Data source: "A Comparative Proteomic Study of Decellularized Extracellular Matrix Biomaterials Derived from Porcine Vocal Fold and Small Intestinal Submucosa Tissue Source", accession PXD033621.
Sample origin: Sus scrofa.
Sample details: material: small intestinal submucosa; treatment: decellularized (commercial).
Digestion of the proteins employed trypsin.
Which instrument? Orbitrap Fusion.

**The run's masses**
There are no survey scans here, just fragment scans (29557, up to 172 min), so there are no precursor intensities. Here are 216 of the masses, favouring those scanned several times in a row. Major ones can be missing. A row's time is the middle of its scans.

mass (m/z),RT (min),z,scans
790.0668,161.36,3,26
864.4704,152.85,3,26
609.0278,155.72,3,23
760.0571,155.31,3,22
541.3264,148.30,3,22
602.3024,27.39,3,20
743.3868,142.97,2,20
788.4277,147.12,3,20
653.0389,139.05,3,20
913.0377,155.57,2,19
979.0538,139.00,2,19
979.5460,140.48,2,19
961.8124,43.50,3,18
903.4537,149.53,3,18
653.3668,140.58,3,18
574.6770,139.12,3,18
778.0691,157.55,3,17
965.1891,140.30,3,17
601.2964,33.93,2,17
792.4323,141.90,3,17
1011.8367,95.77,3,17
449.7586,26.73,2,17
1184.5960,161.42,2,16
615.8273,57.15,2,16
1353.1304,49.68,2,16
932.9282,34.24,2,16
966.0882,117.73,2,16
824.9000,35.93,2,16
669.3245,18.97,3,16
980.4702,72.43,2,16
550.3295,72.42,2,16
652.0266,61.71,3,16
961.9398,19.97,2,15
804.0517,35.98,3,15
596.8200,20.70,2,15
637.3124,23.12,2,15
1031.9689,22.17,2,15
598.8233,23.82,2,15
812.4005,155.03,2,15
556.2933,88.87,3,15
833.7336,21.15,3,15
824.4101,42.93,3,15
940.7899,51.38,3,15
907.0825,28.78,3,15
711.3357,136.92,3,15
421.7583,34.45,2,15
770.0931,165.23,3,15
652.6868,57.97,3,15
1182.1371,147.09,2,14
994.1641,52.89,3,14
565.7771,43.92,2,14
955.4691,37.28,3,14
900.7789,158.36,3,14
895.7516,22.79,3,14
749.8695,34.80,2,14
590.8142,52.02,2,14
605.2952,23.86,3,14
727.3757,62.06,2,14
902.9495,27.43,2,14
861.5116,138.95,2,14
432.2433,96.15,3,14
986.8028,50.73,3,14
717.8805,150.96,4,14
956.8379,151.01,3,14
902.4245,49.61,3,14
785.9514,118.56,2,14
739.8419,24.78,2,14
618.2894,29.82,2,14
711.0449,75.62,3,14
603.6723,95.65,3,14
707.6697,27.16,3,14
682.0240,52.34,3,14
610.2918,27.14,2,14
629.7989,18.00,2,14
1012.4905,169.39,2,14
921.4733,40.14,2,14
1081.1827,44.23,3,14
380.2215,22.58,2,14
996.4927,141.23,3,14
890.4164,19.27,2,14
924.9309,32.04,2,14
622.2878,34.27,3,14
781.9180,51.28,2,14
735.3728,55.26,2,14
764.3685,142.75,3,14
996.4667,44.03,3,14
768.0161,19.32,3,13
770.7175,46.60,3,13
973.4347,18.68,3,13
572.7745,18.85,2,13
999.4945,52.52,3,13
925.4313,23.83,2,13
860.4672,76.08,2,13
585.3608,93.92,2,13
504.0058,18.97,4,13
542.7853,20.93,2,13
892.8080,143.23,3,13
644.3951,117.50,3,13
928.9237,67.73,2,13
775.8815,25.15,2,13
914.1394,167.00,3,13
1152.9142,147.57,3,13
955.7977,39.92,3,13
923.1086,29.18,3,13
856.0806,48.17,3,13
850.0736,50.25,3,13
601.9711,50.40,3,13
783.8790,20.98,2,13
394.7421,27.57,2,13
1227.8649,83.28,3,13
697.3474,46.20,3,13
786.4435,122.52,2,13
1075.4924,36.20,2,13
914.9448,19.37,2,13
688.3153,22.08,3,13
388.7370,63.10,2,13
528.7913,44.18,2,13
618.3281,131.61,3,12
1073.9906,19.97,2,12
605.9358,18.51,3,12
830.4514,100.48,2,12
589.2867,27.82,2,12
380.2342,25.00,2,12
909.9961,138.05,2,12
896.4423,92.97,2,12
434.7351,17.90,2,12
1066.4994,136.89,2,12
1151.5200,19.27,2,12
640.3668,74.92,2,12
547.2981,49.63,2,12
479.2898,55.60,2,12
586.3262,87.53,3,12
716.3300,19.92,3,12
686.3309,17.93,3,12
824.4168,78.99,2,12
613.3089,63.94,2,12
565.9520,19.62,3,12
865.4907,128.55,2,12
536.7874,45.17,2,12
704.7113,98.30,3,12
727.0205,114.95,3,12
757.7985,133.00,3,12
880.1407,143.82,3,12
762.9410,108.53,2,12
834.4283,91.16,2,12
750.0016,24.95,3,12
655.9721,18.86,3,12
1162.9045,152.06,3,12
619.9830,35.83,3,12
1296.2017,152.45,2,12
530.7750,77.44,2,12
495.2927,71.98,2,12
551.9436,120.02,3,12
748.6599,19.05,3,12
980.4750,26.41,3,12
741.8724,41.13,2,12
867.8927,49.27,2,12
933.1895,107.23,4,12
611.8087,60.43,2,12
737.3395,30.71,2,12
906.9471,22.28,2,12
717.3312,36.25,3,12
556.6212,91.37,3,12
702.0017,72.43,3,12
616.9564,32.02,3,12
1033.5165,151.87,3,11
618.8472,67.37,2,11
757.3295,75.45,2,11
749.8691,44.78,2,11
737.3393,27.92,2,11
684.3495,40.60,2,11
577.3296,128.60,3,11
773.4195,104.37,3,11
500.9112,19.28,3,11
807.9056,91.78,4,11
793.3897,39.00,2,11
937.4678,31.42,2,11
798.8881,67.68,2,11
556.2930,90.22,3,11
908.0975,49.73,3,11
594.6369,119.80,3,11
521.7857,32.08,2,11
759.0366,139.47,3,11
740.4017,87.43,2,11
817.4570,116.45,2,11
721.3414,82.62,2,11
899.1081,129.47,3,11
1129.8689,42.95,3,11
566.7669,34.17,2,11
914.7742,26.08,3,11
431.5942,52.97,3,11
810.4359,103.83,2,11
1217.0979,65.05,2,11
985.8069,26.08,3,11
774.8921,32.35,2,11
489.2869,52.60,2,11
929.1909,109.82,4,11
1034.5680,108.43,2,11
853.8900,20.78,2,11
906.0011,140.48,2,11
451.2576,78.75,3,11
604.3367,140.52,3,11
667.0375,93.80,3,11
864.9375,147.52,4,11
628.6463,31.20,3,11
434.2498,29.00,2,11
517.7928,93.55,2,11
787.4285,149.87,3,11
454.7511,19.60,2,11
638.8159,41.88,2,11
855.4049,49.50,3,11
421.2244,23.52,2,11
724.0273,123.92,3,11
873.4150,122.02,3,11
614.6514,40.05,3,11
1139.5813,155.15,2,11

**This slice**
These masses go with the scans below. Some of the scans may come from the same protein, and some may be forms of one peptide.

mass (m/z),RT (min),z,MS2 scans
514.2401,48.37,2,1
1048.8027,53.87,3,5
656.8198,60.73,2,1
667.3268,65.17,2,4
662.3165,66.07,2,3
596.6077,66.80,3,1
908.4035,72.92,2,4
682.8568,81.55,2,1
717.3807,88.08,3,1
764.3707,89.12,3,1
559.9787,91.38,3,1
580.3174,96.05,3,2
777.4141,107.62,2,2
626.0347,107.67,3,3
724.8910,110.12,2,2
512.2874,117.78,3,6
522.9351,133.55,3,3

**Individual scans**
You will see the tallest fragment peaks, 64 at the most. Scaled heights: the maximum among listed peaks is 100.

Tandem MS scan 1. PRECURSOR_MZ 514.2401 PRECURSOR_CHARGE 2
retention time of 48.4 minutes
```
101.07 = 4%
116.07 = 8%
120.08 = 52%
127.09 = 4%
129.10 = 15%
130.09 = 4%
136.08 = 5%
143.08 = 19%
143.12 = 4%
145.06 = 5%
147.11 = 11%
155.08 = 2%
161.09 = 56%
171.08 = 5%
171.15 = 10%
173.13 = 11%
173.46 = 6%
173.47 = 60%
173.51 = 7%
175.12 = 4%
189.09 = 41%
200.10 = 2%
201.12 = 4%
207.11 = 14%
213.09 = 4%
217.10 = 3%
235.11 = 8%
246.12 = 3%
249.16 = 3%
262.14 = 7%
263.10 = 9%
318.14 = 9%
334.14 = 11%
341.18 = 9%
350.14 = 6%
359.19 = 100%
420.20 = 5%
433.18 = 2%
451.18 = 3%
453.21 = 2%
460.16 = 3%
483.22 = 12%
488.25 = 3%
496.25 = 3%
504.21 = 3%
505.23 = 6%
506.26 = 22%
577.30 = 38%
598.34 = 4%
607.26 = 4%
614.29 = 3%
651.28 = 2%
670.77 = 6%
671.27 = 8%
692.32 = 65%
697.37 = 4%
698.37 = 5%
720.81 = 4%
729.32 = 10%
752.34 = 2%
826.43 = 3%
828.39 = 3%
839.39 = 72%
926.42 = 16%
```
Putative peptide: TSFDAFPDK
Confidence in the match: very high
Not ruled out: none found
Explained peaks:
```
101.07 = 4% = unassigned
116.07 = 8% = unassigned
120.08 = 52% = F immonium
127.09 = 4% = unassigned
129.10 = 15% = y1-H2O
130.09 = 4% = y1-NH3
136.08 = 5% = unassigned
143.08 = 19% = unassigned
143.12 = 4% = unassigned
145.06 = 5% = unassigned
147.11 = 11% = y1
155.08 = 2% = unassigned
161.09 = 56% = a2
171.08 = 5% = b2-H2O
171.15 = 10% = unassigned
173.13 = 11% = unassigned
173.46 = 6% = unassigned
173.47 = 60% = unassigned
173.51 = 7% = unassigned
175.12 = 4% = unassigned
189.09 = 41% = b2
200.10 = 2% = unassigned
201.12 = 4% = unassigned
207.11 = 14% = internal SF-CO
213.09 = 4% = internal PD
217.10 = 3% = internal SF-H2O
235.11 = 8% = internal SF
246.12 = 3% = unassigned
249.16 = 3% = unassigned
262.14 = 7% = y2
263.10 = 9% = internal FD
318.14 = 9% = b3-H2O
334.14 = 11% = internal FDA
341.18 = 9% = y3-H2O
350.14 = 6% = internal SFD
359.19 = 100% = y3
420.20 = 5% = y7++
433.18 = 2% = b4-H2O
451.18 = 3% = b4
453.21 = 2% = unassigned
460.16 = 3% = unassigned
483.22 = 12% = unassigned
488.25 = 3% = y4-H2O
496.25 = 3% = unassigned
504.21 = 3% = b5-H2O
505.23 = 6% = precursor-H2O++
506.26 = 22% = y4
577.30 = 38% = y5
598.34 = 4% = unassigned
607.26 = 4% = unassigned
614.29 = 3% = unassigned
651.28 = 2% = b6-H2O
670.77 = 6% = unassigned
671.27 = 8% = unassigned
692.32 = 65% = y6
697.37 = 4% = unassigned
698.37 = 5% = unassigned
720.81 = 4% = unassigned
729.32 = 10% = unassigned
752.34 = 2% = unassigned
826.43 = 3% = unassigned
828.39 = 3% = unassigned
839.39 = 72% = y7
926.42 = 16% = y8
```

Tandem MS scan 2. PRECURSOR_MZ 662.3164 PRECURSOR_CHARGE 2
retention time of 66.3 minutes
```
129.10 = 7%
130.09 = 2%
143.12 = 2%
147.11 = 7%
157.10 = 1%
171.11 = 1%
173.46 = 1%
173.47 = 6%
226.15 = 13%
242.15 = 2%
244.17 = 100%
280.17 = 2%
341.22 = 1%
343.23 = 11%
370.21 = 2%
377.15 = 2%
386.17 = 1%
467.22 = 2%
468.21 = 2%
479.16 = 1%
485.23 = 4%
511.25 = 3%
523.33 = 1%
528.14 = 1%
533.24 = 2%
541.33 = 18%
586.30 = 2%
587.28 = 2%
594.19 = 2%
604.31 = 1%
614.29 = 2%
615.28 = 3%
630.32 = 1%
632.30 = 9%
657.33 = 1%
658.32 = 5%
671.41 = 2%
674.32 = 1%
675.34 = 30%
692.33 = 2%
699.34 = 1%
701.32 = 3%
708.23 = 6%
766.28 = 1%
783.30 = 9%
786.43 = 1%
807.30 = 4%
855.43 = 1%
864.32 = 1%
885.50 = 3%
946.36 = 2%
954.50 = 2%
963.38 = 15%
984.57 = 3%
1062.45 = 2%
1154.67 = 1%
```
Putative peptide: VGVNDFC[Trioxidation]PTVPK
Confidence in the match: high
Not ruled out: none found
Explained peaks:
```
129.10 = 7% = a2
130.09 = 2% = y1-NH3
143.12 = 2% = unassigned
147.11 = 7% = y1
157.10 = 1% = b2
171.11 = 1% = unassigned
173.46 = 1% = unassigned
173.47 = 6% = unassigned
226.15 = 13% = y2-H2O
242.15 = 2% = unassigned
244.17 = 100% = y2
280.17 = 2% = unassigned
341.22 = 1% = unassigned
343.23 = 11% = y3
370.21 = 2% = b4
377.15 = 2% = internal NDF
386.17 = 1% = internal GVND
467.22 = 2% = b5-H2O
468.21 = 2% = b5-NH3
479.16 = 1% = unassigned
485.23 = 4% = b5
511.25 = 3% = unassigned
523.33 = 1% = y5-H2O
528.14 = 1% = internal NDFC[Trioxidation]
533.24 = 2% = unassigned
541.33 = 18% = y5
586.30 = 2% = unassigned
587.28 = 2% = unassigned
594.19 = 2% = unassigned
604.31 = 1% = a6
614.29 = 2% = b6-H2O
615.28 = 3% = b6-NH3
630.32 = 1% = unassigned
632.30 = 9% = b6
657.33 = 1% = unassigned
658.32 = 5% = unassigned
671.41 = 2% = unassigned
674.32 = 1% = y6-H2O
675.34 = 30% = unassigned
692.33 = 2% = y6
699.34 = 1% = unassigned
701.32 = 3% = unassigned
708.23 = 6% = unassigned
766.28 = 1% = b7-NH3
783.30 = 9% = b7
786.43 = 1% = unassigned
807.30 = 4% = unassigned
855.43 = 1% = unassigned
864.32 = 1% = unassigned
885.50 = 3% = unassigned
946.36 = 2% = unassigned
954.50 = 2% = unassigned
963.38 = 15% = b9-H2O
984.57 = 3% = unassigned
1062.45 = 2% = b10-H2O
1154.67 = 1% = unassigned
```

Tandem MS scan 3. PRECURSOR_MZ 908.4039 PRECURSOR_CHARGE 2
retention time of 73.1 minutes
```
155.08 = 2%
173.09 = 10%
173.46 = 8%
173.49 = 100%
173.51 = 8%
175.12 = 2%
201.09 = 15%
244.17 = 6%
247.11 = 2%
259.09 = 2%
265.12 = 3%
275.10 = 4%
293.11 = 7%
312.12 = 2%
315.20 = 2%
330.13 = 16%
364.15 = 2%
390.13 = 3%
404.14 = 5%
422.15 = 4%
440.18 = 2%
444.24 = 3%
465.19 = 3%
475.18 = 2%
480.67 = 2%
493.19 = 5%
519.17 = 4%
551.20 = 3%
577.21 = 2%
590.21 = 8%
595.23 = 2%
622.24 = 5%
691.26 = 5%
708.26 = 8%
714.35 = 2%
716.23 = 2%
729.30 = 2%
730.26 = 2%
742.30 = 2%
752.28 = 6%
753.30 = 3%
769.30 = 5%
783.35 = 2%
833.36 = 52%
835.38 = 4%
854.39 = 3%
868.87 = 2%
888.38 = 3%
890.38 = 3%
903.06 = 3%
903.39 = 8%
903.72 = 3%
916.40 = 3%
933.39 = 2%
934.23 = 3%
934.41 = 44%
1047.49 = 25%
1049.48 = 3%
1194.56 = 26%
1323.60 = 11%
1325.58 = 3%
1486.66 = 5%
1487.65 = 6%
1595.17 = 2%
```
Putative peptide: AEEYEFLTP[Oxidation]M[Oxidation]EEAPK
Confidence in the match: moderate
Not ruled out: none found
Explained peaks:
```
155.08 = 2% = unassigned
173.09 = 10% = a2
173.46 = 8% = unassigned
173.49 = 100% = unassigned
173.51 = 8% = unassigned
175.12 = 2% = unassigned
201.09 = 15% = b2
244.17 = 6% = y2
247.11 = 2% = unassigned
259.09 = 2% = internal EE
265.12 = 3% = internal EY-CO
275.10 = 4% = internal EY-H2O
293.11 = 7% = internal EY
312.12 = 2% = b3-H2O
315.20 = 2% = y3
330.13 = 16% = b3
364.15 = 2% = unassigned
390.13 = 3% = internal P[Oxidation]M[Oxidation]E
404.14 = 5% = internal EEY-H2O
422.15 = 4% = internal EEY
440.18 = 2% = internal YEF
444.24 = 3% = y4
465.19 = 3% = a4
475.18 = 2% = b4-H2O
480.67 = 2% = unassigned
493.19 = 5% = b4
519.17 = 4% = internal P[Oxidation]M[Oxidation]EE
551.20 = 3% = unassigned
577.21 = 2% = unassigned
590.21 = 8% = internal P[Oxidation]M[Oxidation]EEA
595.23 = 2% = unassigned
622.24 = 5% = b5
691.26 = 5% = unassigned
708.26 = 8% = unassigned
714.35 = 2% = unassigned
716.23 = 2% = unassigned
729.30 = 2% = unassigned
730.26 = 2% = unassigned
742.30 = 2% = unassigned
752.28 = 6% = unassigned
753.30 = 3% = unassigned
769.30 = 5% = b6
783.35 = 2% = unassigned
833.36 = 52% = y7
835.38 = 4% = unassigned
854.39 = 3% = unassigned
868.87 = 2% = unassigned
888.38 = 3% = unassigned
890.38 = 3% = unassigned
903.06 = 3% = unassigned
903.39 = 8% = unassigned
903.72 = 3% = unassigned
916.40 = 3% = y8-H2O
933.39 = 2% = unassigned
934.23 = 3% = unassigned
934.41 = 44% = y8
1047.49 = 25% = y9
1049.48 = 3% = unassigned
1194.56 = 26% = y10
1323.60 = 11% = y11
1325.58 = 3% = unassigned
1486.66 = 5% = y12
1487.65 = 6% = y12 iso1
1595.17 = 2% = unassigned
```

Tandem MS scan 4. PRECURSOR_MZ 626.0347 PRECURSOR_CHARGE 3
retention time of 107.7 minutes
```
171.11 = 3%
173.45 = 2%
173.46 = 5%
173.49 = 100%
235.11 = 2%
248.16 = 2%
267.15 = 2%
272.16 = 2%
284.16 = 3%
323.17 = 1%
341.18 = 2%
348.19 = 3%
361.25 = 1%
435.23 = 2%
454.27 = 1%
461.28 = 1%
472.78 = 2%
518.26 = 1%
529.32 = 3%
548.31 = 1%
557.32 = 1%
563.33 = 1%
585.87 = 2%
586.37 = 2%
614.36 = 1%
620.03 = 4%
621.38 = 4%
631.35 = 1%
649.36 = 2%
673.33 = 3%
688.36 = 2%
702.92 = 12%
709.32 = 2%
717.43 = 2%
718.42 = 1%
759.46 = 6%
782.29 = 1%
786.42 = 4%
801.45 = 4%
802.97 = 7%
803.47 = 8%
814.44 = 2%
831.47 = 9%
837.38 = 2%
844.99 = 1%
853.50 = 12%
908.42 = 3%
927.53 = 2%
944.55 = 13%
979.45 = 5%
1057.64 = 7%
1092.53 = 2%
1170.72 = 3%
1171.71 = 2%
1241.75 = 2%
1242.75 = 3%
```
Putative peptide: GLTSLYALILNNNKLTK
Confidence in the match: very high
Not ruled out: none found
Explained peaks:
```
171.11 = 3% = b2
173.45 = 2% = unassigned
173.46 = 5% = unassigned
173.49 = 100% = unassigned
235.11 = 2% = internal YA
248.16 = 2% = y2
267.15 = 2% = unassigned
272.16 = 2% = b3
284.16 = 3% = unassigned
323.17 = 1% = unassigned
341.18 = 2% = b4-H2O
348.19 = 3% = internal LYA
361.25 = 1% = y3
435.23 = 2% = internal SLYA
454.27 = 1% = b5-H2O
461.28 = 1% = internal LYAL
472.78 = 2% = y8++
518.26 = 1% = unassigned
529.32 = 3% = y9++
548.31 = 1% = unassigned
557.32 = 1% = unassigned
563.33 = 1% = unassigned
585.87 = 2% = y10++
586.37 = 2% = y5-NH3
614.36 = 1% = unassigned
620.03 = 4% = precursor-H2O+++
621.38 = 4% = y11++
631.35 = 1% = unassigned
649.36 = 2% = unassigned
673.33 = 3% = unassigned
688.36 = 2% = b7-H2O
702.92 = 12% = y12++
709.32 = 2% = unassigned
717.43 = 2% = y6
718.42 = 1% = unassigned
759.46 = 6% = y13++
782.29 = 1% = unassigned
786.42 = 4% = unassigned
801.45 = 4% = b8-H2O
802.97 = 7% = y14++
803.47 = 8% = y14++ iso1
814.44 = 2% = y7-NH3
831.47 = 9% = y7
837.38 = 2% = unassigned
844.99 = 1% = y15-NH3++
853.50 = 12% = y15++
908.42 = 3% = unassigned
927.53 = 2% = y8-NH3
944.55 = 13% = y8
979.45 = 5% = unassigned
1057.64 = 7% = y9
1092.53 = 2% = unassigned
1170.72 = 3% = y10
1171.71 = 2% = unassigned
1241.75 = 2% = y11
1242.75 = 3% = y11 iso1
```

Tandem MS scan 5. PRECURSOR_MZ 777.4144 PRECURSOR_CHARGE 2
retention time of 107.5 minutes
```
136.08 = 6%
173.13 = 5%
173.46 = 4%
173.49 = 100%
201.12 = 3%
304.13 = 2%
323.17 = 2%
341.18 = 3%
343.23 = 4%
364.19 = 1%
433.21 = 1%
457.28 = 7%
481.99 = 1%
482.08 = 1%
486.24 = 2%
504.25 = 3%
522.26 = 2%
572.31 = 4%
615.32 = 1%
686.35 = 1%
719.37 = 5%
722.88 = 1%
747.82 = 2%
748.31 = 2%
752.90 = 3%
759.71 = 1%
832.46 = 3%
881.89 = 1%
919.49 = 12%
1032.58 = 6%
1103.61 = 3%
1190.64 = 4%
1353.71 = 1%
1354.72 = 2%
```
Putative peptide: SLYSAISLFN[Deamidated]NPVK
Confidence in the match: very high
Not ruled out: none found
Explained peaks:
```
136.08 = 6% = Y immonium
173.13 = 5% = a2
173.46 = 4% = unassigned
173.49 = 100% = unassigned
201.12 = 3% = b2
304.13 = 2% = unassigned
323.17 = 2% = unassigned
341.18 = 3% = unassigned
343.23 = 4% = y3
364.19 = 1% = b3
433.21 = 1% = b4-H2O
457.28 = 7% = y4
481.99 = 1% = unassigned
482.08 = 1% = unassigned
486.24 = 2% = unassigned
504.25 = 3% = b5-H2O
522.26 = 2% = b5
572.31 = 4% = y5
615.32 = 1% = unassigned
686.35 = 1% = unassigned
719.37 = 5% = y6
722.88 = 1% = unassigned
747.82 = 2% = unassigned
748.31 = 2% = unassigned
752.90 = 3% = unassigned
759.71 = 1% = unassigned
832.46 = 3% = y7
881.89 = 1% = unassigned
919.49 = 12% = y8
1032.58 = 6% = y9
1103.61 = 3% = y10
1190.64 = 4% = y11
1353.71 = 1% = y12
1354.72 = 2% = y12 iso1
```

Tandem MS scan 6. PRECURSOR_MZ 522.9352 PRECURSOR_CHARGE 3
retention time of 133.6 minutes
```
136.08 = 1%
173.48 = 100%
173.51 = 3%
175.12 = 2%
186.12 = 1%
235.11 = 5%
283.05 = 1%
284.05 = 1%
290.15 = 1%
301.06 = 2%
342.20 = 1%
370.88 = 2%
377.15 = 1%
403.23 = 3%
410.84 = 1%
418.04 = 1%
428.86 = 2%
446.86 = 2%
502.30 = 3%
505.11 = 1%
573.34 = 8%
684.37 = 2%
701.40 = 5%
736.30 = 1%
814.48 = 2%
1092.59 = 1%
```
Putative peptide: DFNVGGYIQAVLDR
Confidence in the match: very high
Not ruled out: none found
Explained peaks:
```
136.08 = 1% = Y immonium
173.48 = 100% = unassigned
173.51 = 3% = unassigned
175.12 = 2% = y1
186.12 = 1% = unassigned
235.11 = 5% = a2
283.05 = 1% = unassigned
284.05 = 1% = unassigned
290.15 = 1% = y2
301.06 = 2% = unassigned
342.20 = 1% = y6-H2O++
370.88 = 2% = unassigned
377.15 = 1% = b3
403.23 = 3% = y3
410.84 = 1% = unassigned
418.04 = 1% = unassigned
428.86 = 2% = unassigned
446.86 = 2% = unassigned
502.30 = 3% = y4
505.11 = 1% = unassigned
573.34 = 8% = y5
684.37 = 2% = y6-NH3
701.40 = 5% = y6
736.30 = 1% = b7-NH3
814.48 = 2% = y7
1092.59 = 1% = unassigned
```

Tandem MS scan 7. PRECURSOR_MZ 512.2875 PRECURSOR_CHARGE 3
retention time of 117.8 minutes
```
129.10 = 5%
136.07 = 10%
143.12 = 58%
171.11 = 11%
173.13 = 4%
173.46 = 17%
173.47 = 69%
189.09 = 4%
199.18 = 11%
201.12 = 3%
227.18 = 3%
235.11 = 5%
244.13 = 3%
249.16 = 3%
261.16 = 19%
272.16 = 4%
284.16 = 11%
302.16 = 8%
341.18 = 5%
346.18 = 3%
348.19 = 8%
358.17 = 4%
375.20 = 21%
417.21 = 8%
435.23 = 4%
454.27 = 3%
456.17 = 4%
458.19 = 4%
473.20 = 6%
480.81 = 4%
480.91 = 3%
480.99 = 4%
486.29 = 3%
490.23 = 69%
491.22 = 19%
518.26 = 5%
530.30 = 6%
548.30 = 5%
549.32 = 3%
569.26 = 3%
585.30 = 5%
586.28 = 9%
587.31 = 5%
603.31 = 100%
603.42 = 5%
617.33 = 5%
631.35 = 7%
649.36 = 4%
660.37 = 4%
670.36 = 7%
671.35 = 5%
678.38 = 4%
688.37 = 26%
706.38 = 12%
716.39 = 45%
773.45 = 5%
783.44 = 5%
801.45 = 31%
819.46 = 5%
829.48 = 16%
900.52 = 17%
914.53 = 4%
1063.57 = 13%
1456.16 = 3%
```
Against scan 4, the neutral mass is about 341.24 Da lighter. Shared peaks include scan 4's b2 and b3. Shifted by that mass, divided by the ion's charge: that scan's y7 to 490.23 (y4 here), y8 to 603.31 (y5 here), y8++ to 302.16 (y5++ here), y9 to 716.39 (y6 here), y10 to 829.48 (y7 here).
Putative peptide: GLTSLYALILN[Deamidated]NNK
Confidence in the match: high
Not ruled out: none found
Explained peaks:
```
129.10 = 5% = y1-H2O
136.07 = 10% = Y immonium
143.12 = 58% = a2
171.11 = 11% = b2
173.13 = 4% = internal SL-CO
173.46 = 17% = unassigned
173.47 = 69% = unassigned
189.09 = 4% = internal TS
199.18 = 11% = internal LI-CO
201.12 = 3% = internal SL
227.18 = 3% = internal LI
235.11 = 5% = internal YA
244.13 = 3% = y2-NH3
249.16 = 3% = unassigned
261.16 = 19% = y2
272.16 = 4% = b3
284.16 = 11% = unassigned
302.16 = 8% = y5++
341.18 = 5% = b4-H2O
346.18 = 3% = unassigned
348.19 = 8% = internal LYA
358.17 = 4% = y3-NH3
375.20 = 21% = y3
417.21 = 8% = unassigned
435.23 = 4% = internal SLYA
454.27 = 3% = b5-H2O
456.17 = 4% = unassigned
458.19 = 4% = unassigned
473.20 = 6% = y4-NH3
480.81 = 4% = unassigned
480.91 = 3% = unassigned
480.99 = 4% = unassigned
486.29 = 3% = unassigned
490.23 = 69% = y4
491.22 = 19% = unassigned
518.26 = 5% = unassigned
530.30 = 6% = unassigned
548.30 = 5% = unassigned
549.32 = 3% = unassigned
569.26 = 3% = unassigned
585.30 = 5% = unassigned
586.28 = 9% = y5-NH3
587.31 = 5% = unassigned
603.31 = 100% = y5
603.42 = 5% = unassigned
617.33 = 5% = b6-H2O
631.35 = 7% = unassigned
649.36 = 4% = unassigned
660.37 = 4% = unassigned
670.36 = 7% = unassigned
671.35 = 5% = unassigned
678.38 = 4% = a7
688.37 = 26% = b7-H2O
706.38 = 12% = b7
716.39 = 45% = y6
773.45 = 5% = unassigned
783.44 = 5% = unassigned
801.45 = 31% = b8-H2O
819.46 = 5% = b8
829.48 = 16% = y7
900.52 = 17% = y8
914.53 = 4% = b9-H2O
1063.57 = 13% = y9
1456.16 = 3% = unassigned
```

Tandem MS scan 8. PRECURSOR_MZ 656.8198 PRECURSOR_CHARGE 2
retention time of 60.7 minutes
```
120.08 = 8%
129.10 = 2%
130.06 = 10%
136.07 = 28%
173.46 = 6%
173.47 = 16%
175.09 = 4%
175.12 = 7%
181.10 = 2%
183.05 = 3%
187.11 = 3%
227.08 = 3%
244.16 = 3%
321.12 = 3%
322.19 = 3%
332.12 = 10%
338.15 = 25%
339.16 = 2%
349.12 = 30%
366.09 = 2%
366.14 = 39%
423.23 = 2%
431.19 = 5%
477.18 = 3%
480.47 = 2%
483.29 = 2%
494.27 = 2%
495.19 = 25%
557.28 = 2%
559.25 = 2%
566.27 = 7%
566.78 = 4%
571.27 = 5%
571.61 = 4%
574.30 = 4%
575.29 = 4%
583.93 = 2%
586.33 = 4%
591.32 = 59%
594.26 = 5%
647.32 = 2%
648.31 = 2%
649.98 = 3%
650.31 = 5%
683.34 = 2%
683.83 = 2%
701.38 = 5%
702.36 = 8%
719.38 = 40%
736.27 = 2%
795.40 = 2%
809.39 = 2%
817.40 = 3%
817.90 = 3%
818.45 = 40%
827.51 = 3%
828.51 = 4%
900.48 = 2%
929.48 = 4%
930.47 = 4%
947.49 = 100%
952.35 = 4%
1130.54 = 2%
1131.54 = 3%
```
Putative peptide: YW[Oxidation]EVQPATFR
Confidence in the match: high
Not ruled out: none found
Explained peaks:
```
120.08 = 8% = F immonium
129.10 = 2% = unassigned
130.06 = 10% = unassigned
136.07 = 28% = Y immonium
173.46 = 6% = unassigned
173.47 = 16% = unassigned
175.09 = 4% = unassigned
175.12 = 7% = y1
181.10 = 2% = unassigned
183.05 = 3% = unassigned
187.11 = 3% = unassigned
227.08 = 3% = unassigned
244.16 = 3% = unassigned
321.12 = 3% = unassigned
322.19 = 3% = y2
332.12 = 10% = internal W[Oxidation]E
338.15 = 25% = a2
339.16 = 2% = unassigned
349.12 = 30% = unassigned
366.09 = 2% = unassigned
366.14 = 39% = b2
423.23 = 2% = y3
431.19 = 5% = internal W[Oxidation]EV
477.18 = 3% = b3-H2O
480.47 = 2% = unassigned
483.29 = 2% = unassigned
494.27 = 2% = y4
495.19 = 25% = b3
557.28 = 2% = unassigned
559.25 = 2% = internal W[Oxidation]EVQ
566.27 = 7% = unassigned
566.78 = 4% = unassigned
571.27 = 5% = unassigned
571.61 = 4% = unassigned
574.30 = 4% = y5-NH3
575.29 = 4% = y9++
583.93 = 2% = unassigned
586.33 = 4% = unassigned
591.32 = 59% = y5
594.26 = 5% = b4
647.32 = 2% = unassigned
648.31 = 2% = precursor-NH3++
649.98 = 3% = unassigned
650.31 = 5% = unassigned
683.34 = 2% = unassigned
683.83 = 2% = unassigned
701.38 = 5% = y6-H2O
702.36 = 8% = y6-NH3
719.38 = 40% = y6
736.27 = 2% = unassigned
795.40 = 2% = unassigned
809.39 = 2% = unassigned
817.40 = 3% = unassigned
817.90 = 3% = unassigned
818.45 = 40% = y7
827.51 = 3% = unassigned
828.51 = 4% = unassigned
900.48 = 2% = unassigned
929.48 = 4% = y8-H2O
930.47 = 4% = y8-NH3
947.49 = 100% = y8
952.35 = 4% = unassigned
1130.54 = 2% = unassigned
1131.54 = 3% = unassigned
```

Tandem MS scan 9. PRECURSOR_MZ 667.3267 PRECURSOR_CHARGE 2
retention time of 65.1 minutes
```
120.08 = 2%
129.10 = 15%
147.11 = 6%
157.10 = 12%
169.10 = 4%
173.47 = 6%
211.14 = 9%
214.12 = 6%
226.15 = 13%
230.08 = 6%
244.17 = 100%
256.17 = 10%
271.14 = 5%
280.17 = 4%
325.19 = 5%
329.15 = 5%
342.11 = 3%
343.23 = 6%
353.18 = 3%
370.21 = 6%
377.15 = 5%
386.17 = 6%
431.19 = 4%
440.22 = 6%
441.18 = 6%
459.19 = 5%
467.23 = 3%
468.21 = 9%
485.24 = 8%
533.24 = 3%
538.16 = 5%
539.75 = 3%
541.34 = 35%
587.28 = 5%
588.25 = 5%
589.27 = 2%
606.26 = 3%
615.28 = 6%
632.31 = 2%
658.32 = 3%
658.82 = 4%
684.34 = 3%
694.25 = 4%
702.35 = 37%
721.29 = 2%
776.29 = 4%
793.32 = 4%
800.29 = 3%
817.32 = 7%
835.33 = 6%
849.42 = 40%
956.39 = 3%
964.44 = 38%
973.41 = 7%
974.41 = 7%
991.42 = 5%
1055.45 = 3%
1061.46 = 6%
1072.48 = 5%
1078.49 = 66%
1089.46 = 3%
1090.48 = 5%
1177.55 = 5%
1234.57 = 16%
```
Relative to scan 2, this peptide measures about 10.02 Da heavier. The peaks in common include that scan's b2, b4, b5, b6, y1, y2, y3 and y5. Shifted by that mass: scan 2's b7 to 793.32, y6 to 702.35.
Putative peptide: VGVNDFC[Carboxymethyl]PTVPK
Confidence in the match: very high
Not ruled out: none found
Explained peaks:
```
120.08 = 2% = F immonium
129.10 = 15% = a2
147.11 = 6% = y1
157.10 = 12% = b2
169.10 = 4% = unassigned
173.47 = 6% = unassigned
211.14 = 9% = unassigned
214.12 = 6% = internal VN
226.15 = 13% = y2-H2O
230.08 = 6% = internal ND
244.17 = 100% = y2
256.17 = 10% = b3
271.14 = 5% = internal GVN
280.17 = 4% = unassigned
325.19 = 5% = unassigned
329.15 = 5% = internal VND
342.11 = 3% = unassigned
343.23 = 6% = y3
353.18 = 3% = b4-NH3
370.21 = 6% = b4
377.15 = 5% = internal NDF
386.17 = 6% = internal GVND
431.19 = 4% = unassigned
440.22 = 6% = unassigned
441.18 = 6% = unassigned
459.19 = 5% = internal C[Carboxymethyl]PTV
467.23 = 3% = b5-H2O
468.21 = 9% = b5-NH3
485.24 = 8% = b5
533.24 = 3% = unassigned
538.16 = 5% = internal NDFC[Carboxymethyl]
539.75 = 3% = y9++
541.34 = 35% = y5
587.28 = 5% = unassigned
588.25 = 5% = unassigned
589.27 = 2% = unassigned
606.26 = 3% = unassigned
615.28 = 6% = b6-NH3
632.31 = 2% = b6
658.32 = 3% = precursor-H2O++
658.82 = 4% = precursor-NH3++
684.34 = 3% = y6-H2O
694.25 = 4% = unassigned
702.35 = 37% = y6
721.29 = 2% = unassigned
776.29 = 4% = b7-NH3
793.32 = 4% = b7
800.29 = 3% = unassigned
817.32 = 7% = unassigned
835.33 = 6% = unassigned
849.42 = 40% = y7
956.39 = 3% = unassigned
964.44 = 38% = y8
973.41 = 7% = b9-H2O
974.41 = 7% = b9-H2O iso1
991.42 = 5% = b9
1055.45 = 3% = unassigned
1061.46 = 6% = y9-NH3
1072.48 = 5% = b10-H2O
1078.49 = 66% = y9
1089.46 = 3% = unassigned
1090.48 = 5% = b10
1177.55 = 5% = y10
1234.57 = 16% = y11
```

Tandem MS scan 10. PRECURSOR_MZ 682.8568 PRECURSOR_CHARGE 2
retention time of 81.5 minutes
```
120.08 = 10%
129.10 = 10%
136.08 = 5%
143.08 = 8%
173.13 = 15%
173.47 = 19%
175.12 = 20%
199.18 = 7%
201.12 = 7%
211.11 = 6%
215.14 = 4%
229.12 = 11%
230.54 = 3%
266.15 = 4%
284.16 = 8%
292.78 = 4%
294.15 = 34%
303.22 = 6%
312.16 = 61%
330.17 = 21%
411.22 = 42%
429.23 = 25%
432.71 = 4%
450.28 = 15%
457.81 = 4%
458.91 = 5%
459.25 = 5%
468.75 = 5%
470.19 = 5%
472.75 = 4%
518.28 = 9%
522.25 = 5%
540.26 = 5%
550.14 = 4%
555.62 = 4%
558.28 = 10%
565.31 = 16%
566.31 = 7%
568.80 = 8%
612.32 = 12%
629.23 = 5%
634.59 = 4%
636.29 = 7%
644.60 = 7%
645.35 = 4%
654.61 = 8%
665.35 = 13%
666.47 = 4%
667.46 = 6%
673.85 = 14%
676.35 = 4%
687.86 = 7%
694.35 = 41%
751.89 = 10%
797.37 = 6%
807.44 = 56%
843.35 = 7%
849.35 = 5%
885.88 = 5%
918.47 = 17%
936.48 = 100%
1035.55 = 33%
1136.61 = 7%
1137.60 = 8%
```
Putative peptide: [Formyl]-ISTVELEDFKR
Confidence in the match: high
Not ruled out: none found
Explained peaks:
```
120.08 = 10% = F immonium
129.10 = 10% = unassigned
136.08 = 5% = unassigned
143.08 = 8% = unassigned
173.13 = 15% = unassigned
173.47 = 19% = unassigned
175.12 = 20% = y1
199.18 = 7% = unassigned
201.12 = 7% = a2
211.11 = 6% = b2-H2O
215.14 = 4% = unassigned
229.12 = 11% = b2
230.54 = 3% = unassigned
266.15 = 4% = unassigned
284.16 = 8% = unassigned
292.78 = 4% = unassigned
294.15 = 34% = unassigned
303.22 = 6% = y2
312.16 = 61% = b3-H2O
330.17 = 21% = b3
411.22 = 42% = b4-H2O
429.23 = 25% = b4
432.71 = 4% = unassigned
450.28 = 15% = y3
457.81 = 4% = unassigned
458.91 = 5% = unassigned
459.25 = 5% = unassigned
468.75 = 5% = y7++
470.19 = 5% = unassigned
472.75 = 4% = unassigned
518.28 = 9% = y8++
522.25 = 5% = unassigned
540.26 = 5% = b5-H2O
550.14 = 4% = unassigned
555.62 = 4% = unassigned
558.28 = 10% = b5
565.31 = 16% = y4
566.31 = 7% = unassigned
568.80 = 8% = y9++
612.32 = 12% = y10++
629.23 = 5% = unassigned
634.59 = 4% = unassigned
636.29 = 7% = unassigned
644.60 = 7% = unassigned
645.35 = 4% = unassigned
654.61 = 8% = unassigned
665.35 = 13% = unassigned
666.47 = 4% = unassigned
667.46 = 6% = unassigned
673.85 = 14% = precursor-H2O++
676.35 = 4% = y5-H2O
687.86 = 7% = unassigned
694.35 = 41% = y5
751.89 = 10% = unassigned
797.37 = 6% = unassigned
807.44 = 56% = y6
843.35 = 7% = unassigned
849.35 = 5% = unassigned
885.88 = 5% = unassigned
918.47 = 17% = y7-H2O
936.48 = 100% = y7
1035.55 = 33% = y8
1136.61 = 7% = y9
1137.60 = 8% = unassigned
```

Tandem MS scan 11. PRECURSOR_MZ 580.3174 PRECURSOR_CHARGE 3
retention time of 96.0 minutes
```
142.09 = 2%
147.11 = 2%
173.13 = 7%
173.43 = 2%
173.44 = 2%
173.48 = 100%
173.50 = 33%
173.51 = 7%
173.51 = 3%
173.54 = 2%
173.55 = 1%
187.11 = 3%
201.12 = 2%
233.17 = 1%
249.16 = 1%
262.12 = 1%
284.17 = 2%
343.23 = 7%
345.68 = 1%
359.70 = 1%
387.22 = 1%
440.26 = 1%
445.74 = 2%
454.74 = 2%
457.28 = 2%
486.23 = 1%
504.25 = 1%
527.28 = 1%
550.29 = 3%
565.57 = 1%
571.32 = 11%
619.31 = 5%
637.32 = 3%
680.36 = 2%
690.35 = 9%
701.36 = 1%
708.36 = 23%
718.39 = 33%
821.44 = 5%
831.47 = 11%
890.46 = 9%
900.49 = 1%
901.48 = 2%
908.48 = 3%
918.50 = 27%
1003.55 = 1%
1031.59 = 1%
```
Putative peptide: K[Carboxymethyl]SLYSAISLFNNPVK
Confidence in the match: moderate
Not ruled out: none found
Explained peaks:
```
142.09 = 2% = unassigned
147.11 = 2% = y1
173.13 = 7% = internal SL-CO
173.43 = 2% = unassigned
173.44 = 2% = unassigned
173.48 = 100% = unassigned
173.50 = 33% = unassigned
173.51 = 7% = unassigned
173.51 = 3% = unassigned
173.54 = 2% = unassigned
173.55 = 1% = unassigned
187.11 = 3% = unassigned
201.12 = 2% = internal SL
233.17 = 1% = unassigned
249.16 = 1% = unassigned
262.12 = 1% = internal FN
284.17 = 2% = unassigned
343.23 = 7% = y3
345.68 = 1% = b6-H2O++
359.70 = 1% = y6++
387.22 = 1% = b3
440.26 = 1% = y4-NH3
445.74 = 2% = b8-H2O++
454.74 = 2% = b8++
457.28 = 2% = y4
486.23 = 1% = unassigned
504.25 = 1% = unassigned
527.28 = 1% = unassigned
550.29 = 3% = b4
565.57 = 1% = unassigned
571.32 = 11% = y5
619.31 = 5% = b5-H2O
637.32 = 3% = b5
680.36 = 2% = a6
690.35 = 9% = b6-H2O
701.36 = 1% = y6-NH3
708.36 = 23% = b6
718.39 = 33% = y6
821.44 = 5% = b7
831.47 = 11% = y7
890.46 = 9% = b8-H2O
900.49 = 1% = y8-H2O
901.48 = 2% = y8-NH3
908.48 = 3% = b8
918.50 = 27% = y8
1003.55 = 1% = b9-H2O
1031.59 = 1% = y9
```

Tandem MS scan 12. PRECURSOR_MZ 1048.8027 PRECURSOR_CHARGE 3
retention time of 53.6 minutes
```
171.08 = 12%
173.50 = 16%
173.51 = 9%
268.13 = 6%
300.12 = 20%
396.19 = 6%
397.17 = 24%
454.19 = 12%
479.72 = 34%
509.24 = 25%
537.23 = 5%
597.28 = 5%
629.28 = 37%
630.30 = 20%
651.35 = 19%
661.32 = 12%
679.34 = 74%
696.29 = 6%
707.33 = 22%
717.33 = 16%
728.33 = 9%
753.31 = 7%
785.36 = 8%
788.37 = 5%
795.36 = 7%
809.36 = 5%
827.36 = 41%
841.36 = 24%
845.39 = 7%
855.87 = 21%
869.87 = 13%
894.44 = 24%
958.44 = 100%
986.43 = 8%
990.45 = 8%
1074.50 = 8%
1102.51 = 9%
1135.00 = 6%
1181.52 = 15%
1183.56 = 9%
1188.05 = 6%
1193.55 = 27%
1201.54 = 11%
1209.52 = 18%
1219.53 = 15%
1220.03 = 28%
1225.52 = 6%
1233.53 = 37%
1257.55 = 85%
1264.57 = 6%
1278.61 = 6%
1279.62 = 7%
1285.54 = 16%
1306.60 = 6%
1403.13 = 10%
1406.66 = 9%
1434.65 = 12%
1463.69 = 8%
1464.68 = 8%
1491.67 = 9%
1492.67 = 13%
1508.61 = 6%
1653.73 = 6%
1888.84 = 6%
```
Putative peptide: unassigned

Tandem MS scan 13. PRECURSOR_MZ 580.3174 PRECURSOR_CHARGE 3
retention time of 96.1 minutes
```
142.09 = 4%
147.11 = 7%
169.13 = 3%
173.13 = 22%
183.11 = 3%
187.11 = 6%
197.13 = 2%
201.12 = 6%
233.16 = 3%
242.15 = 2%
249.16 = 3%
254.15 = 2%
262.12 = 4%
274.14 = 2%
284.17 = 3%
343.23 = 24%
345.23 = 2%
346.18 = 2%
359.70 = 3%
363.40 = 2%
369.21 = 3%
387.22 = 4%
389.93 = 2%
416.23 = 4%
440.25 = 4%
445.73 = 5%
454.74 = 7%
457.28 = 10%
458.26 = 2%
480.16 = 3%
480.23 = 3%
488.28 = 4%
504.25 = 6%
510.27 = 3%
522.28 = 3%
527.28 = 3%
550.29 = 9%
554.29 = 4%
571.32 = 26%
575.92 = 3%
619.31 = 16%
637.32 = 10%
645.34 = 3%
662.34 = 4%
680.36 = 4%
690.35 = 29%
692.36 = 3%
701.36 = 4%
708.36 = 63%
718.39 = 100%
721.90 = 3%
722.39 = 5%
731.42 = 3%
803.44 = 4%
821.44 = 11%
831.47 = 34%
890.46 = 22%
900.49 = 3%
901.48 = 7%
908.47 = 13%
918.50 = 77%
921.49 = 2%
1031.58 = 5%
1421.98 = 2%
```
Putative peptide: K[Carboxymethyl]SLYSAISLFNNPVK
Confidence in the match: moderate
Not ruled out: none found
Explained peaks:
```
142.09 = 4% = unassigned
147.11 = 7% = y1
169.13 = 3% = internal PV-CO
173.13 = 22% = internal SL-CO
183.11 = 3% = internal SL-H2O
187.11 = 6% = unassigned
197.13 = 2% = internal PV
201.12 = 6% = internal SL
233.16 = 3% = unassigned
242.15 = 2% = unassigned
249.16 = 3% = unassigned
254.15 = 2% = unassigned
262.12 = 4% = internal FN
274.14 = 2% = b2
284.17 = 3% = unassigned
343.23 = 24% = y3
345.23 = 2% = unassigned
346.18 = 2% = unassigned
359.70 = 3% = y6++
363.40 = 2% = unassigned
369.21 = 3% = b3-H2O
387.22 = 4% = b3
389.93 = 2% = unassigned
416.23 = 4% = unassigned
440.25 = 4% = y4-NH3
445.73 = 5% = b8-H2O++
454.74 = 7% = b8++
457.28 = 10% = y4
458.26 = 2% = unassigned
480.16 = 3% = unassigned
480.23 = 3% = unassigned
488.28 = 4% = unassigned
504.25 = 6% = unassigned
510.27 = 3% = unassigned
522.28 = 3% = unassigned
527.28 = 3% = unassigned
550.29 = 9% = b4
554.29 = 4% = y5-NH3
571.32 = 26% = y5
575.92 = 3% = unassigned
619.31 = 16% = b5-H2O
637.32 = 10% = b5
645.34 = 3% = unassigned
662.34 = 4% = unassigned
680.36 = 4% = a6
690.35 = 29% = b6-H2O
692.36 = 3% = unassigned
701.36 = 4% = y6-NH3
708.36 = 63% = b6
718.39 = 100% = y6
721.90 = 3% = unassigned
722.39 = 5% = unassigned
731.42 = 3% = unassigned
803.44 = 4% = b7-H2O
821.44 = 11% = b7
831.47 = 34% = y7
890.46 = 22% = b8-H2O
900.49 = 3% = y8-H2O
901.48 = 7% = y8-NH3
908.47 = 13% = b8
918.50 = 77% = y8
921.49 = 2% = unassigned
1031.58 = 5% = y9
1421.98 = 2% = unassigned
```

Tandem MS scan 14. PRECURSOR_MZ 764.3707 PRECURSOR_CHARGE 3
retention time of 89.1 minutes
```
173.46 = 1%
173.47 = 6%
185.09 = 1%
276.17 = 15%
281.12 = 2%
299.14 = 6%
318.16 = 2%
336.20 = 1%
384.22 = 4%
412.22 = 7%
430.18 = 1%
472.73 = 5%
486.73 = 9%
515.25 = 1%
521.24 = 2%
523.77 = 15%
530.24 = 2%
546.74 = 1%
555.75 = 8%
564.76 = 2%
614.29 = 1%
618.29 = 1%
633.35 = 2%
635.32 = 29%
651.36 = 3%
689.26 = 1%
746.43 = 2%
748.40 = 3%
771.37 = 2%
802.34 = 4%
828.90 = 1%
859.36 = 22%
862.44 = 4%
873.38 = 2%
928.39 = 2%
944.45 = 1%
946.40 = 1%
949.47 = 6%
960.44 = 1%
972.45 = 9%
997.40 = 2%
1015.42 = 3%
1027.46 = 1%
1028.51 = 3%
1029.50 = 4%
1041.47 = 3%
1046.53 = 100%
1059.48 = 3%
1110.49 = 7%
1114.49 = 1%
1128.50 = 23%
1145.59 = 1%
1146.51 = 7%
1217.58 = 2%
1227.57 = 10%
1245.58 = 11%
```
Putative peptide: VVHC[Trioxidation]SDLGLSSVPSNIPFDTR
Confidence in the match: high
Not ruled out: none found
Explained peaks:
```
173.46 = 1% = unassigned
173.47 = 6% = unassigned
185.09 = 1% = internal PS
276.17 = 15% = y2
281.12 = 2% = internal PSN-H2O
299.14 = 6% = internal PSN
318.16 = 2% = y5++
336.20 = 1% = b3
384.22 = 4% = unassigned
412.22 = 7% = internal PSNI
430.18 = 1% = b8++
472.73 = 5% = unassigned
486.73 = 9% = b9++
515.25 = 1% = y9-NH3++
521.24 = 2% = y4-NH3
523.77 = 15% = y9++
530.24 = 2% = b10++
546.74 = 1% = unassigned
555.75 = 8% = unassigned
564.76 = 2% = b11-H2O++
614.29 = 1% = b12-H2O++
618.29 = 1% = y5-NH3
633.35 = 2% = unassigned
635.32 = 29% = y5
651.36 = 3% = unassigned
689.26 = 1% = b6
746.43 = 2% = unassigned
748.40 = 3% = y6
771.37 = 2% = unassigned
802.34 = 4% = b7
828.90 = 1% = b16++
859.36 = 22% = b8
862.44 = 4% = y7
873.38 = 2% = unassigned
928.39 = 2% = unassigned
944.45 = 1% = a9
946.40 = 1% = unassigned
949.47 = 6% = y8
960.44 = 1% = unassigned
972.45 = 9% = b9
997.40 = 2% = unassigned
1015.42 = 3% = unassigned
1027.46 = 1% = unassigned
1028.51 = 3% = y9-H2O
1029.50 = 4% = y9-NH3
1041.47 = 3% = b10-H2O
1046.53 = 100% = y9
1059.48 = 3% = b10
1110.49 = 7% = unassigned
1114.49 = 1% = unassigned
1128.50 = 23% = b11-H2O
1145.59 = 1% = y10
1146.51 = 7% = b11
1217.58 = 2% = a12
1227.57 = 10% = b12-H2O
1245.58 = 11% = b12
```

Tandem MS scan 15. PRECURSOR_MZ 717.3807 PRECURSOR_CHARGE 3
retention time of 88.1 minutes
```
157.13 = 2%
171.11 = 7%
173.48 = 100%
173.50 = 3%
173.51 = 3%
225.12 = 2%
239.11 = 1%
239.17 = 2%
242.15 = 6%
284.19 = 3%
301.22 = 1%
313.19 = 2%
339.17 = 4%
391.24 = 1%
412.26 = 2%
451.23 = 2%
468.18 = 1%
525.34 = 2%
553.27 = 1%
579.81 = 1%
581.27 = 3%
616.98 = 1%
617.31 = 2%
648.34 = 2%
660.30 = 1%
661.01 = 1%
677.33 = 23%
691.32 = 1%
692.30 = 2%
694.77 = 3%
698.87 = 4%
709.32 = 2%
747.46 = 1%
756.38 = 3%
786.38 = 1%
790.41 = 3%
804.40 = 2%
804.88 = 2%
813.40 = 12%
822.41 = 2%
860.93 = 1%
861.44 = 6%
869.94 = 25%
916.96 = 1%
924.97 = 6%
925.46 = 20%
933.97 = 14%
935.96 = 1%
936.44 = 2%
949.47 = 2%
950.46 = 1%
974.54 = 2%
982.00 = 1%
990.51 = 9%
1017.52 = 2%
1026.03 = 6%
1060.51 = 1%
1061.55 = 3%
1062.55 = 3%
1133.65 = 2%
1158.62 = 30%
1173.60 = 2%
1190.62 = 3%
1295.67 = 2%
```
Putative peptide: VAIQLNDTHPSLAIPELM[Dioxidation]R
Confidence in the match: high
Not ruled out: none found
Explained peaks:
```
157.13 = 2% = unassigned
171.11 = 7% = b2
173.48 = 100% = unassigned
173.50 = 3% = unassigned
173.51 = 3% = unassigned
225.12 = 2% = unassigned
239.11 = 1% = internal TH
239.17 = 2% = unassigned
242.15 = 6% = internal IQ
284.19 = 3% = b3
301.22 = 1% = unassigned
313.19 = 2% = internal AIQ
339.17 = 4% = y5++
391.24 = 1% = unassigned
412.26 = 2% = b4
451.23 = 2% = y3
468.18 = 1% = internal NDTH
525.34 = 2% = b5
553.27 = 1% = unassigned
579.81 = 1% = y10++
581.27 = 3% = unassigned
616.98 = 1% = unassigned
617.31 = 2% = unassigned
648.34 = 2% = y11++
660.30 = 1% = y5-NH3
661.01 = 1% = unassigned
677.33 = 23% = y5
691.32 = 1% = unassigned
692.30 = 2% = unassigned
694.77 = 3% = unassigned
698.87 = 4% = y12++
709.32 = 2% = unassigned
747.46 = 1% = unassigned
756.38 = 3% = y13++
786.38 = 1% = unassigned
790.41 = 3% = y6
804.40 = 2% = y14-H2O++
804.88 = 2% = y14-NH3++
813.40 = 12% = y14++
822.41 = 2% = unassigned
860.93 = 1% = y15-H2O++
861.44 = 6% = y7
869.94 = 25% = y15++
916.96 = 1% = unassigned
924.97 = 6% = y16-H2O++
925.46 = 20% = y16-NH3++
933.97 = 14% = y16++
935.96 = 1% = unassigned
936.44 = 2% = unassigned
949.47 = 2% = unassigned
950.46 = 1% = unassigned
974.54 = 2% = y8
982.00 = 1% = y17-NH3++
990.51 = 9% = y17++
1017.52 = 2% = y18-NH3++
1026.03 = 6% = y18++
1060.51 = 1% = unassigned
1061.55 = 3% = unassigned
1062.55 = 3% = unassigned
1133.65 = 2% = unassigned
1158.62 = 30% = y10
1173.60 = 2% = unassigned
1190.62 = 3% = unassigned
1295.67 = 2% = y11
```

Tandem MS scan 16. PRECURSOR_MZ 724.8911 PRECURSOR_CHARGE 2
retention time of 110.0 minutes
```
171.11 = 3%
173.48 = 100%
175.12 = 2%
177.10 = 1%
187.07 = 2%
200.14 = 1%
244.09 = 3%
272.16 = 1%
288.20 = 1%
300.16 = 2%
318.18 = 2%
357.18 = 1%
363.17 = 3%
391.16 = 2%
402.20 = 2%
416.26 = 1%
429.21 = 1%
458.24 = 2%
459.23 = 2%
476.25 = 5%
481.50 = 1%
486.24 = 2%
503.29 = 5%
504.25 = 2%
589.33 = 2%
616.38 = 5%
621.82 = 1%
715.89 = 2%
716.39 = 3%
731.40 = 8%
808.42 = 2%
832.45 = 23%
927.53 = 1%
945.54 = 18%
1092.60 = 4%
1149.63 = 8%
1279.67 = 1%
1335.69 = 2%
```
Putative peptide: IGEGFLTDLSQLR
Confidence in the match: very high
Not ruled out: none found
Explained peaks:
```
171.11 = 3% = b2
173.48 = 100% = unassigned
175.12 = 2% = y1
177.10 = 1% = unassigned
187.07 = 2% = internal GE
200.14 = 1% = unassigned
244.09 = 3% = internal GEG
272.16 = 1% = a3
288.20 = 1% = y2
300.16 = 2% = b3
318.18 = 2% = internal GFL
357.18 = 1% = b4
363.17 = 3% = unassigned
391.16 = 2% = internal GEGF
402.20 = 2% = unassigned
416.26 = 1% = y3
429.21 = 1% = unassigned
458.24 = 2% = unassigned
459.23 = 2% = unassigned
476.25 = 5% = a5
481.50 = 1% = unassigned
486.24 = 2% = b5-H2O
503.29 = 5% = y4
504.25 = 2% = b5
589.33 = 2% = unassigned
616.38 = 5% = y5
621.82 = 1% = unassigned
715.89 = 2% = precursor-H2O++
716.39 = 3% = unassigned
731.40 = 8% = y6
808.42 = 2% = unassigned
832.45 = 23% = y7
927.53 = 1% = y8-H2O
945.54 = 18% = y8
1092.60 = 4% = y9
1149.63 = 8% = y10
1279.67 = 1% = unassigned
1335.69 = 2% = y12
```

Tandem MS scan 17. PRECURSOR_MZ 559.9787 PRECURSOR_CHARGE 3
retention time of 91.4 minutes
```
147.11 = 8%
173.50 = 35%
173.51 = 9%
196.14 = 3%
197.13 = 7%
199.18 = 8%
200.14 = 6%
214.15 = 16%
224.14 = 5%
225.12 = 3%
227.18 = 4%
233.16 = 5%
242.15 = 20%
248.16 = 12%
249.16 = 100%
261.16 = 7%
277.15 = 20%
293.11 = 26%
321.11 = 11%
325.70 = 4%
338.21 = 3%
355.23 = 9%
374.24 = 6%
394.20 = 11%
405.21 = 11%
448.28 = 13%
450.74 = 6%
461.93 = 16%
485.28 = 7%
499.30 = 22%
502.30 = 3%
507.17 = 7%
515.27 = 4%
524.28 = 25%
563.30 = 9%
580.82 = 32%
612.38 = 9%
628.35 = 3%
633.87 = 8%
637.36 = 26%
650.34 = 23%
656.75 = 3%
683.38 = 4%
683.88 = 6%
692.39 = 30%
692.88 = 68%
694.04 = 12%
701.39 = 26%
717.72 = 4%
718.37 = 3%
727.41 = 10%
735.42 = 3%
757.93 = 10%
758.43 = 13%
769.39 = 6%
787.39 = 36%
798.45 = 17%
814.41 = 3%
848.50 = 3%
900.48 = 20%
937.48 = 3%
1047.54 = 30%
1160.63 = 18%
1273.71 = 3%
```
Putative peptide: YLQIIFLHSN[Deamidated]SITK
Confidence in the match: very high
Not ruled out: none found
Explained peaks:
```
147.11 = 8% = y1
173.50 = 35% = unassigned
173.51 = 9% = unassigned
196.14 = 3% = unassigned
197.13 = 7% = unassigned
199.18 = 8% = internal II-CO
200.14 = 6% = unassigned
214.15 = 16% = internal LQ-CO
224.14 = 5% = unassigned
225.12 = 3% = unassigned
227.18 = 4% = internal II
233.16 = 5% = internal IF-CO
242.15 = 20% = internal LQ
248.16 = 12% = y2
249.16 = 100% = a2
261.16 = 7% = internal IF
277.15 = 20% = b2
293.11 = 26% = unassigned
321.11 = 11% = unassigned
325.70 = 4% = unassigned
338.21 = 3% = unassigned
355.23 = 9% = internal LQI
374.24 = 6% = internal IIF
394.20 = 11% = y7++
405.21 = 11% = b3
448.28 = 13% = y4
450.74 = 6% = y8++
461.93 = 16% = unassigned
485.28 = 7% = unassigned
499.30 = 22% = unassigned
502.30 = 3% = internal QIIF
507.17 = 7% = unassigned
515.27 = 4% = y9-H2O++
524.28 = 25% = y9++
563.30 = 9% = y5
580.82 = 32% = y10++
612.38 = 9% = unassigned
628.35 = 3% = y11-H2O++
633.87 = 8% = unassigned
637.36 = 26% = y11++
650.34 = 23% = y6
656.75 = 3% = unassigned
683.38 = 4% = unassigned
683.88 = 6% = unassigned
692.39 = 30% = y12-H2O++
692.88 = 68% = y12-NH3++
694.04 = 12% = unassigned
701.39 = 26% = y12++
717.72 = 4% = unassigned
718.37 = 3% = unassigned
727.41 = 10% = unassigned
735.42 = 3% = unassigned
757.93 = 10% = y13++
758.43 = 13% = y13++ iso1
769.39 = 6% = y7-H2O
787.39 = 36% = y7
798.45 = 17% = unassigned
814.41 = 3% = unassigned
848.50 = 3% = unassigned
900.48 = 20% = y8
937.48 = 3% = unassigned
1047.54 = 30% = y9
1160.63 = 18% = y10
1273.71 = 3% = y11
```

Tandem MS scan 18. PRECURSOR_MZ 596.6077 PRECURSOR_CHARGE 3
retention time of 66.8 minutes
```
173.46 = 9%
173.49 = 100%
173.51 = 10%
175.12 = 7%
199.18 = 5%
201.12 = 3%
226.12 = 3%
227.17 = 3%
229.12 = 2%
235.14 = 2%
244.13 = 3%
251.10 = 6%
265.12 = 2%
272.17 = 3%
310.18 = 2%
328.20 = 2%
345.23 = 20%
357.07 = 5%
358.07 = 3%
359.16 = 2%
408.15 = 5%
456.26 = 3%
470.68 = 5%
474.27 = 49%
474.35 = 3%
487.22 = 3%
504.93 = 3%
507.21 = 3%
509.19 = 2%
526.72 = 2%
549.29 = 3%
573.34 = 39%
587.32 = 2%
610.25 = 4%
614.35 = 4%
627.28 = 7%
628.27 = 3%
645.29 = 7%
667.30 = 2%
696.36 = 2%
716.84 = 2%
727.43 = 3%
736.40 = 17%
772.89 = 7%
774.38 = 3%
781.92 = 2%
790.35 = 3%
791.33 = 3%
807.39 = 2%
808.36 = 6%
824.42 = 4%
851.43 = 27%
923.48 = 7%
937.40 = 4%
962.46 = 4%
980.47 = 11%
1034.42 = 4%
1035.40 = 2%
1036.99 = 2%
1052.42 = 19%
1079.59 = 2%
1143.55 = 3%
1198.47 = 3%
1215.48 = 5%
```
Putative peptide: N[Deamidated]KDQGTYEDYVEGLR
Confidence in the match: high
Not ruled out: none found
Explained peaks:
```
173.46 = 9% = unassigned
173.49 = 100% = unassigned
173.51 = 10% = unassigned
175.12 = 7% = y1
199.18 = 5% = unassigned
201.12 = 3% = internal VE-CO
226.12 = 3% = b2-H2O
227.17 = 3% = unassigned
229.12 = 2% = internal VE
235.14 = 2% = unassigned
244.13 = 3% = b2
251.10 = 6% = unassigned
265.12 = 2% = internal TY
272.17 = 3% = unassigned
310.18 = 2% = unassigned
328.20 = 2% = y3-NH3
345.23 = 20% = y3
357.07 = 5% = unassigned
358.07 = 3% = unassigned
359.16 = 2% = b3
408.15 = 5% = internal YED
456.26 = 3% = y4-H2O
470.68 = 5% = unassigned
474.27 = 49% = y4
474.35 = 3% = unassigned
487.22 = 3% = b4
504.93 = 3% = unassigned
507.21 = 3% = unassigned
509.19 = 2% = internal TYED
526.72 = 2% = b9++
549.29 = 3% = unassigned
573.34 = 39% = y5
587.32 = 2% = unassigned
610.25 = 4% = unassigned
614.35 = 4% = unassigned
627.28 = 7% = b6-H2O
628.27 = 3% = b6-NH3
645.29 = 7% = b6
667.30 = 2% = unassigned
696.36 = 2% = unassigned
716.84 = 2% = unassigned
727.43 = 3% = unassigned
736.40 = 17% = y6
772.89 = 7% = unassigned
774.38 = 3% = unassigned
781.92 = 2% = unassigned
790.35 = 3% = b7-H2O
791.33 = 3% = b7-NH3
807.39 = 2% = unassigned
808.36 = 6% = b7
824.42 = 4% = unassigned
851.43 = 27% = y7
923.48 = 7% = unassigned
937.40 = 4% = b8
962.46 = 4% = y8-H2O
980.47 = 11% = y8
1034.42 = 4% = b9-H2O
1035.40 = 2% = b9-NH3
1036.99 = 2% = unassigned
1052.42 = 19% = b9
1079.59 = 2% = unassigned
1143.55 = 3% = y9
1198.47 = 3% = b10-NH3
1215.48 = 5% = b10
```

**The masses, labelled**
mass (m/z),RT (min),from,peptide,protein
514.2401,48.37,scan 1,TSFDAFPDK,"Alpha-1,4 glucan phosphorylase (A0A8D2C2H4)"
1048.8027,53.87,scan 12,unknown,-
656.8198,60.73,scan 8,YW[Oxidation]EVQPATFR,ASPN
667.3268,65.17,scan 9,VGVNDFC[Carboxymethyl]PTVPK,ASPN
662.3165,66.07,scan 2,VGVNDFC[Trioxidation]PTVPK,ASPN
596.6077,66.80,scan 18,N[Deamidated]KDQGTYEDYVEGLR,MYL6
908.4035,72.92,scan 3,AEEYEFLTP[Oxidation]M[Oxidation]EEAPK (uncertain),"ARHGDIA, if the peptide is right"
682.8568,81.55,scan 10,[Formyl]-ISTVELEDFKR,ASPN
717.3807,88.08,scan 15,VAIQLNDTHPSLAIPELM[Dioxidation]R,"Alpha-1,4 glucan phosphorylase (A0A8D2C2H4)"
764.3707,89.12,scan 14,VVHC[Trioxidation]SDLGLSSVPSNIPFDTR,ASPN
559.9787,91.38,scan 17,YLQIIFLHSN[Deamidated]SITK,ASPN
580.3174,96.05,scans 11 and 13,K[Carboxymethyl]SLYSAISLFNNPVK (uncertain),"ASPN, if the peptide is right"
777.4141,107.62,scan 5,SLYSAISLFN[Deamidated]NPVK,ASPN
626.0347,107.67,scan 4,GLTSLYALILNNNKLTK,ASPN
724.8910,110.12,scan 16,IGEGFLTDLSQLR,"a variant or close relative of Alpha-1,4 glucan phosphorylase (A0A8D2C2H4)"
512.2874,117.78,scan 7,GLTSLYALILN[Deamidated]NNK,ASPN
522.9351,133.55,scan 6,DFNVGGYIQAVLDR,"Alpha-1,4 glucan phosphorylase (A0A8D2C2H4)"

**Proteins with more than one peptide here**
- Scans 1, 6, 15 and 16: 4 peptides of Alpha-1,4 glucan phosphorylase (A0A8D2C2H4) or of its close relatives.
- Scans 2, 4, 5, 7, 8, 9, 10, 14 and 17: 8 peptides of Asporin (ASPN, A0A8D1VZA0). These scans cover residues 75-95, 114-130, 243-253, 303-328 and 332-355 of its 370 residues. Scans 11 and 13 may belong here too.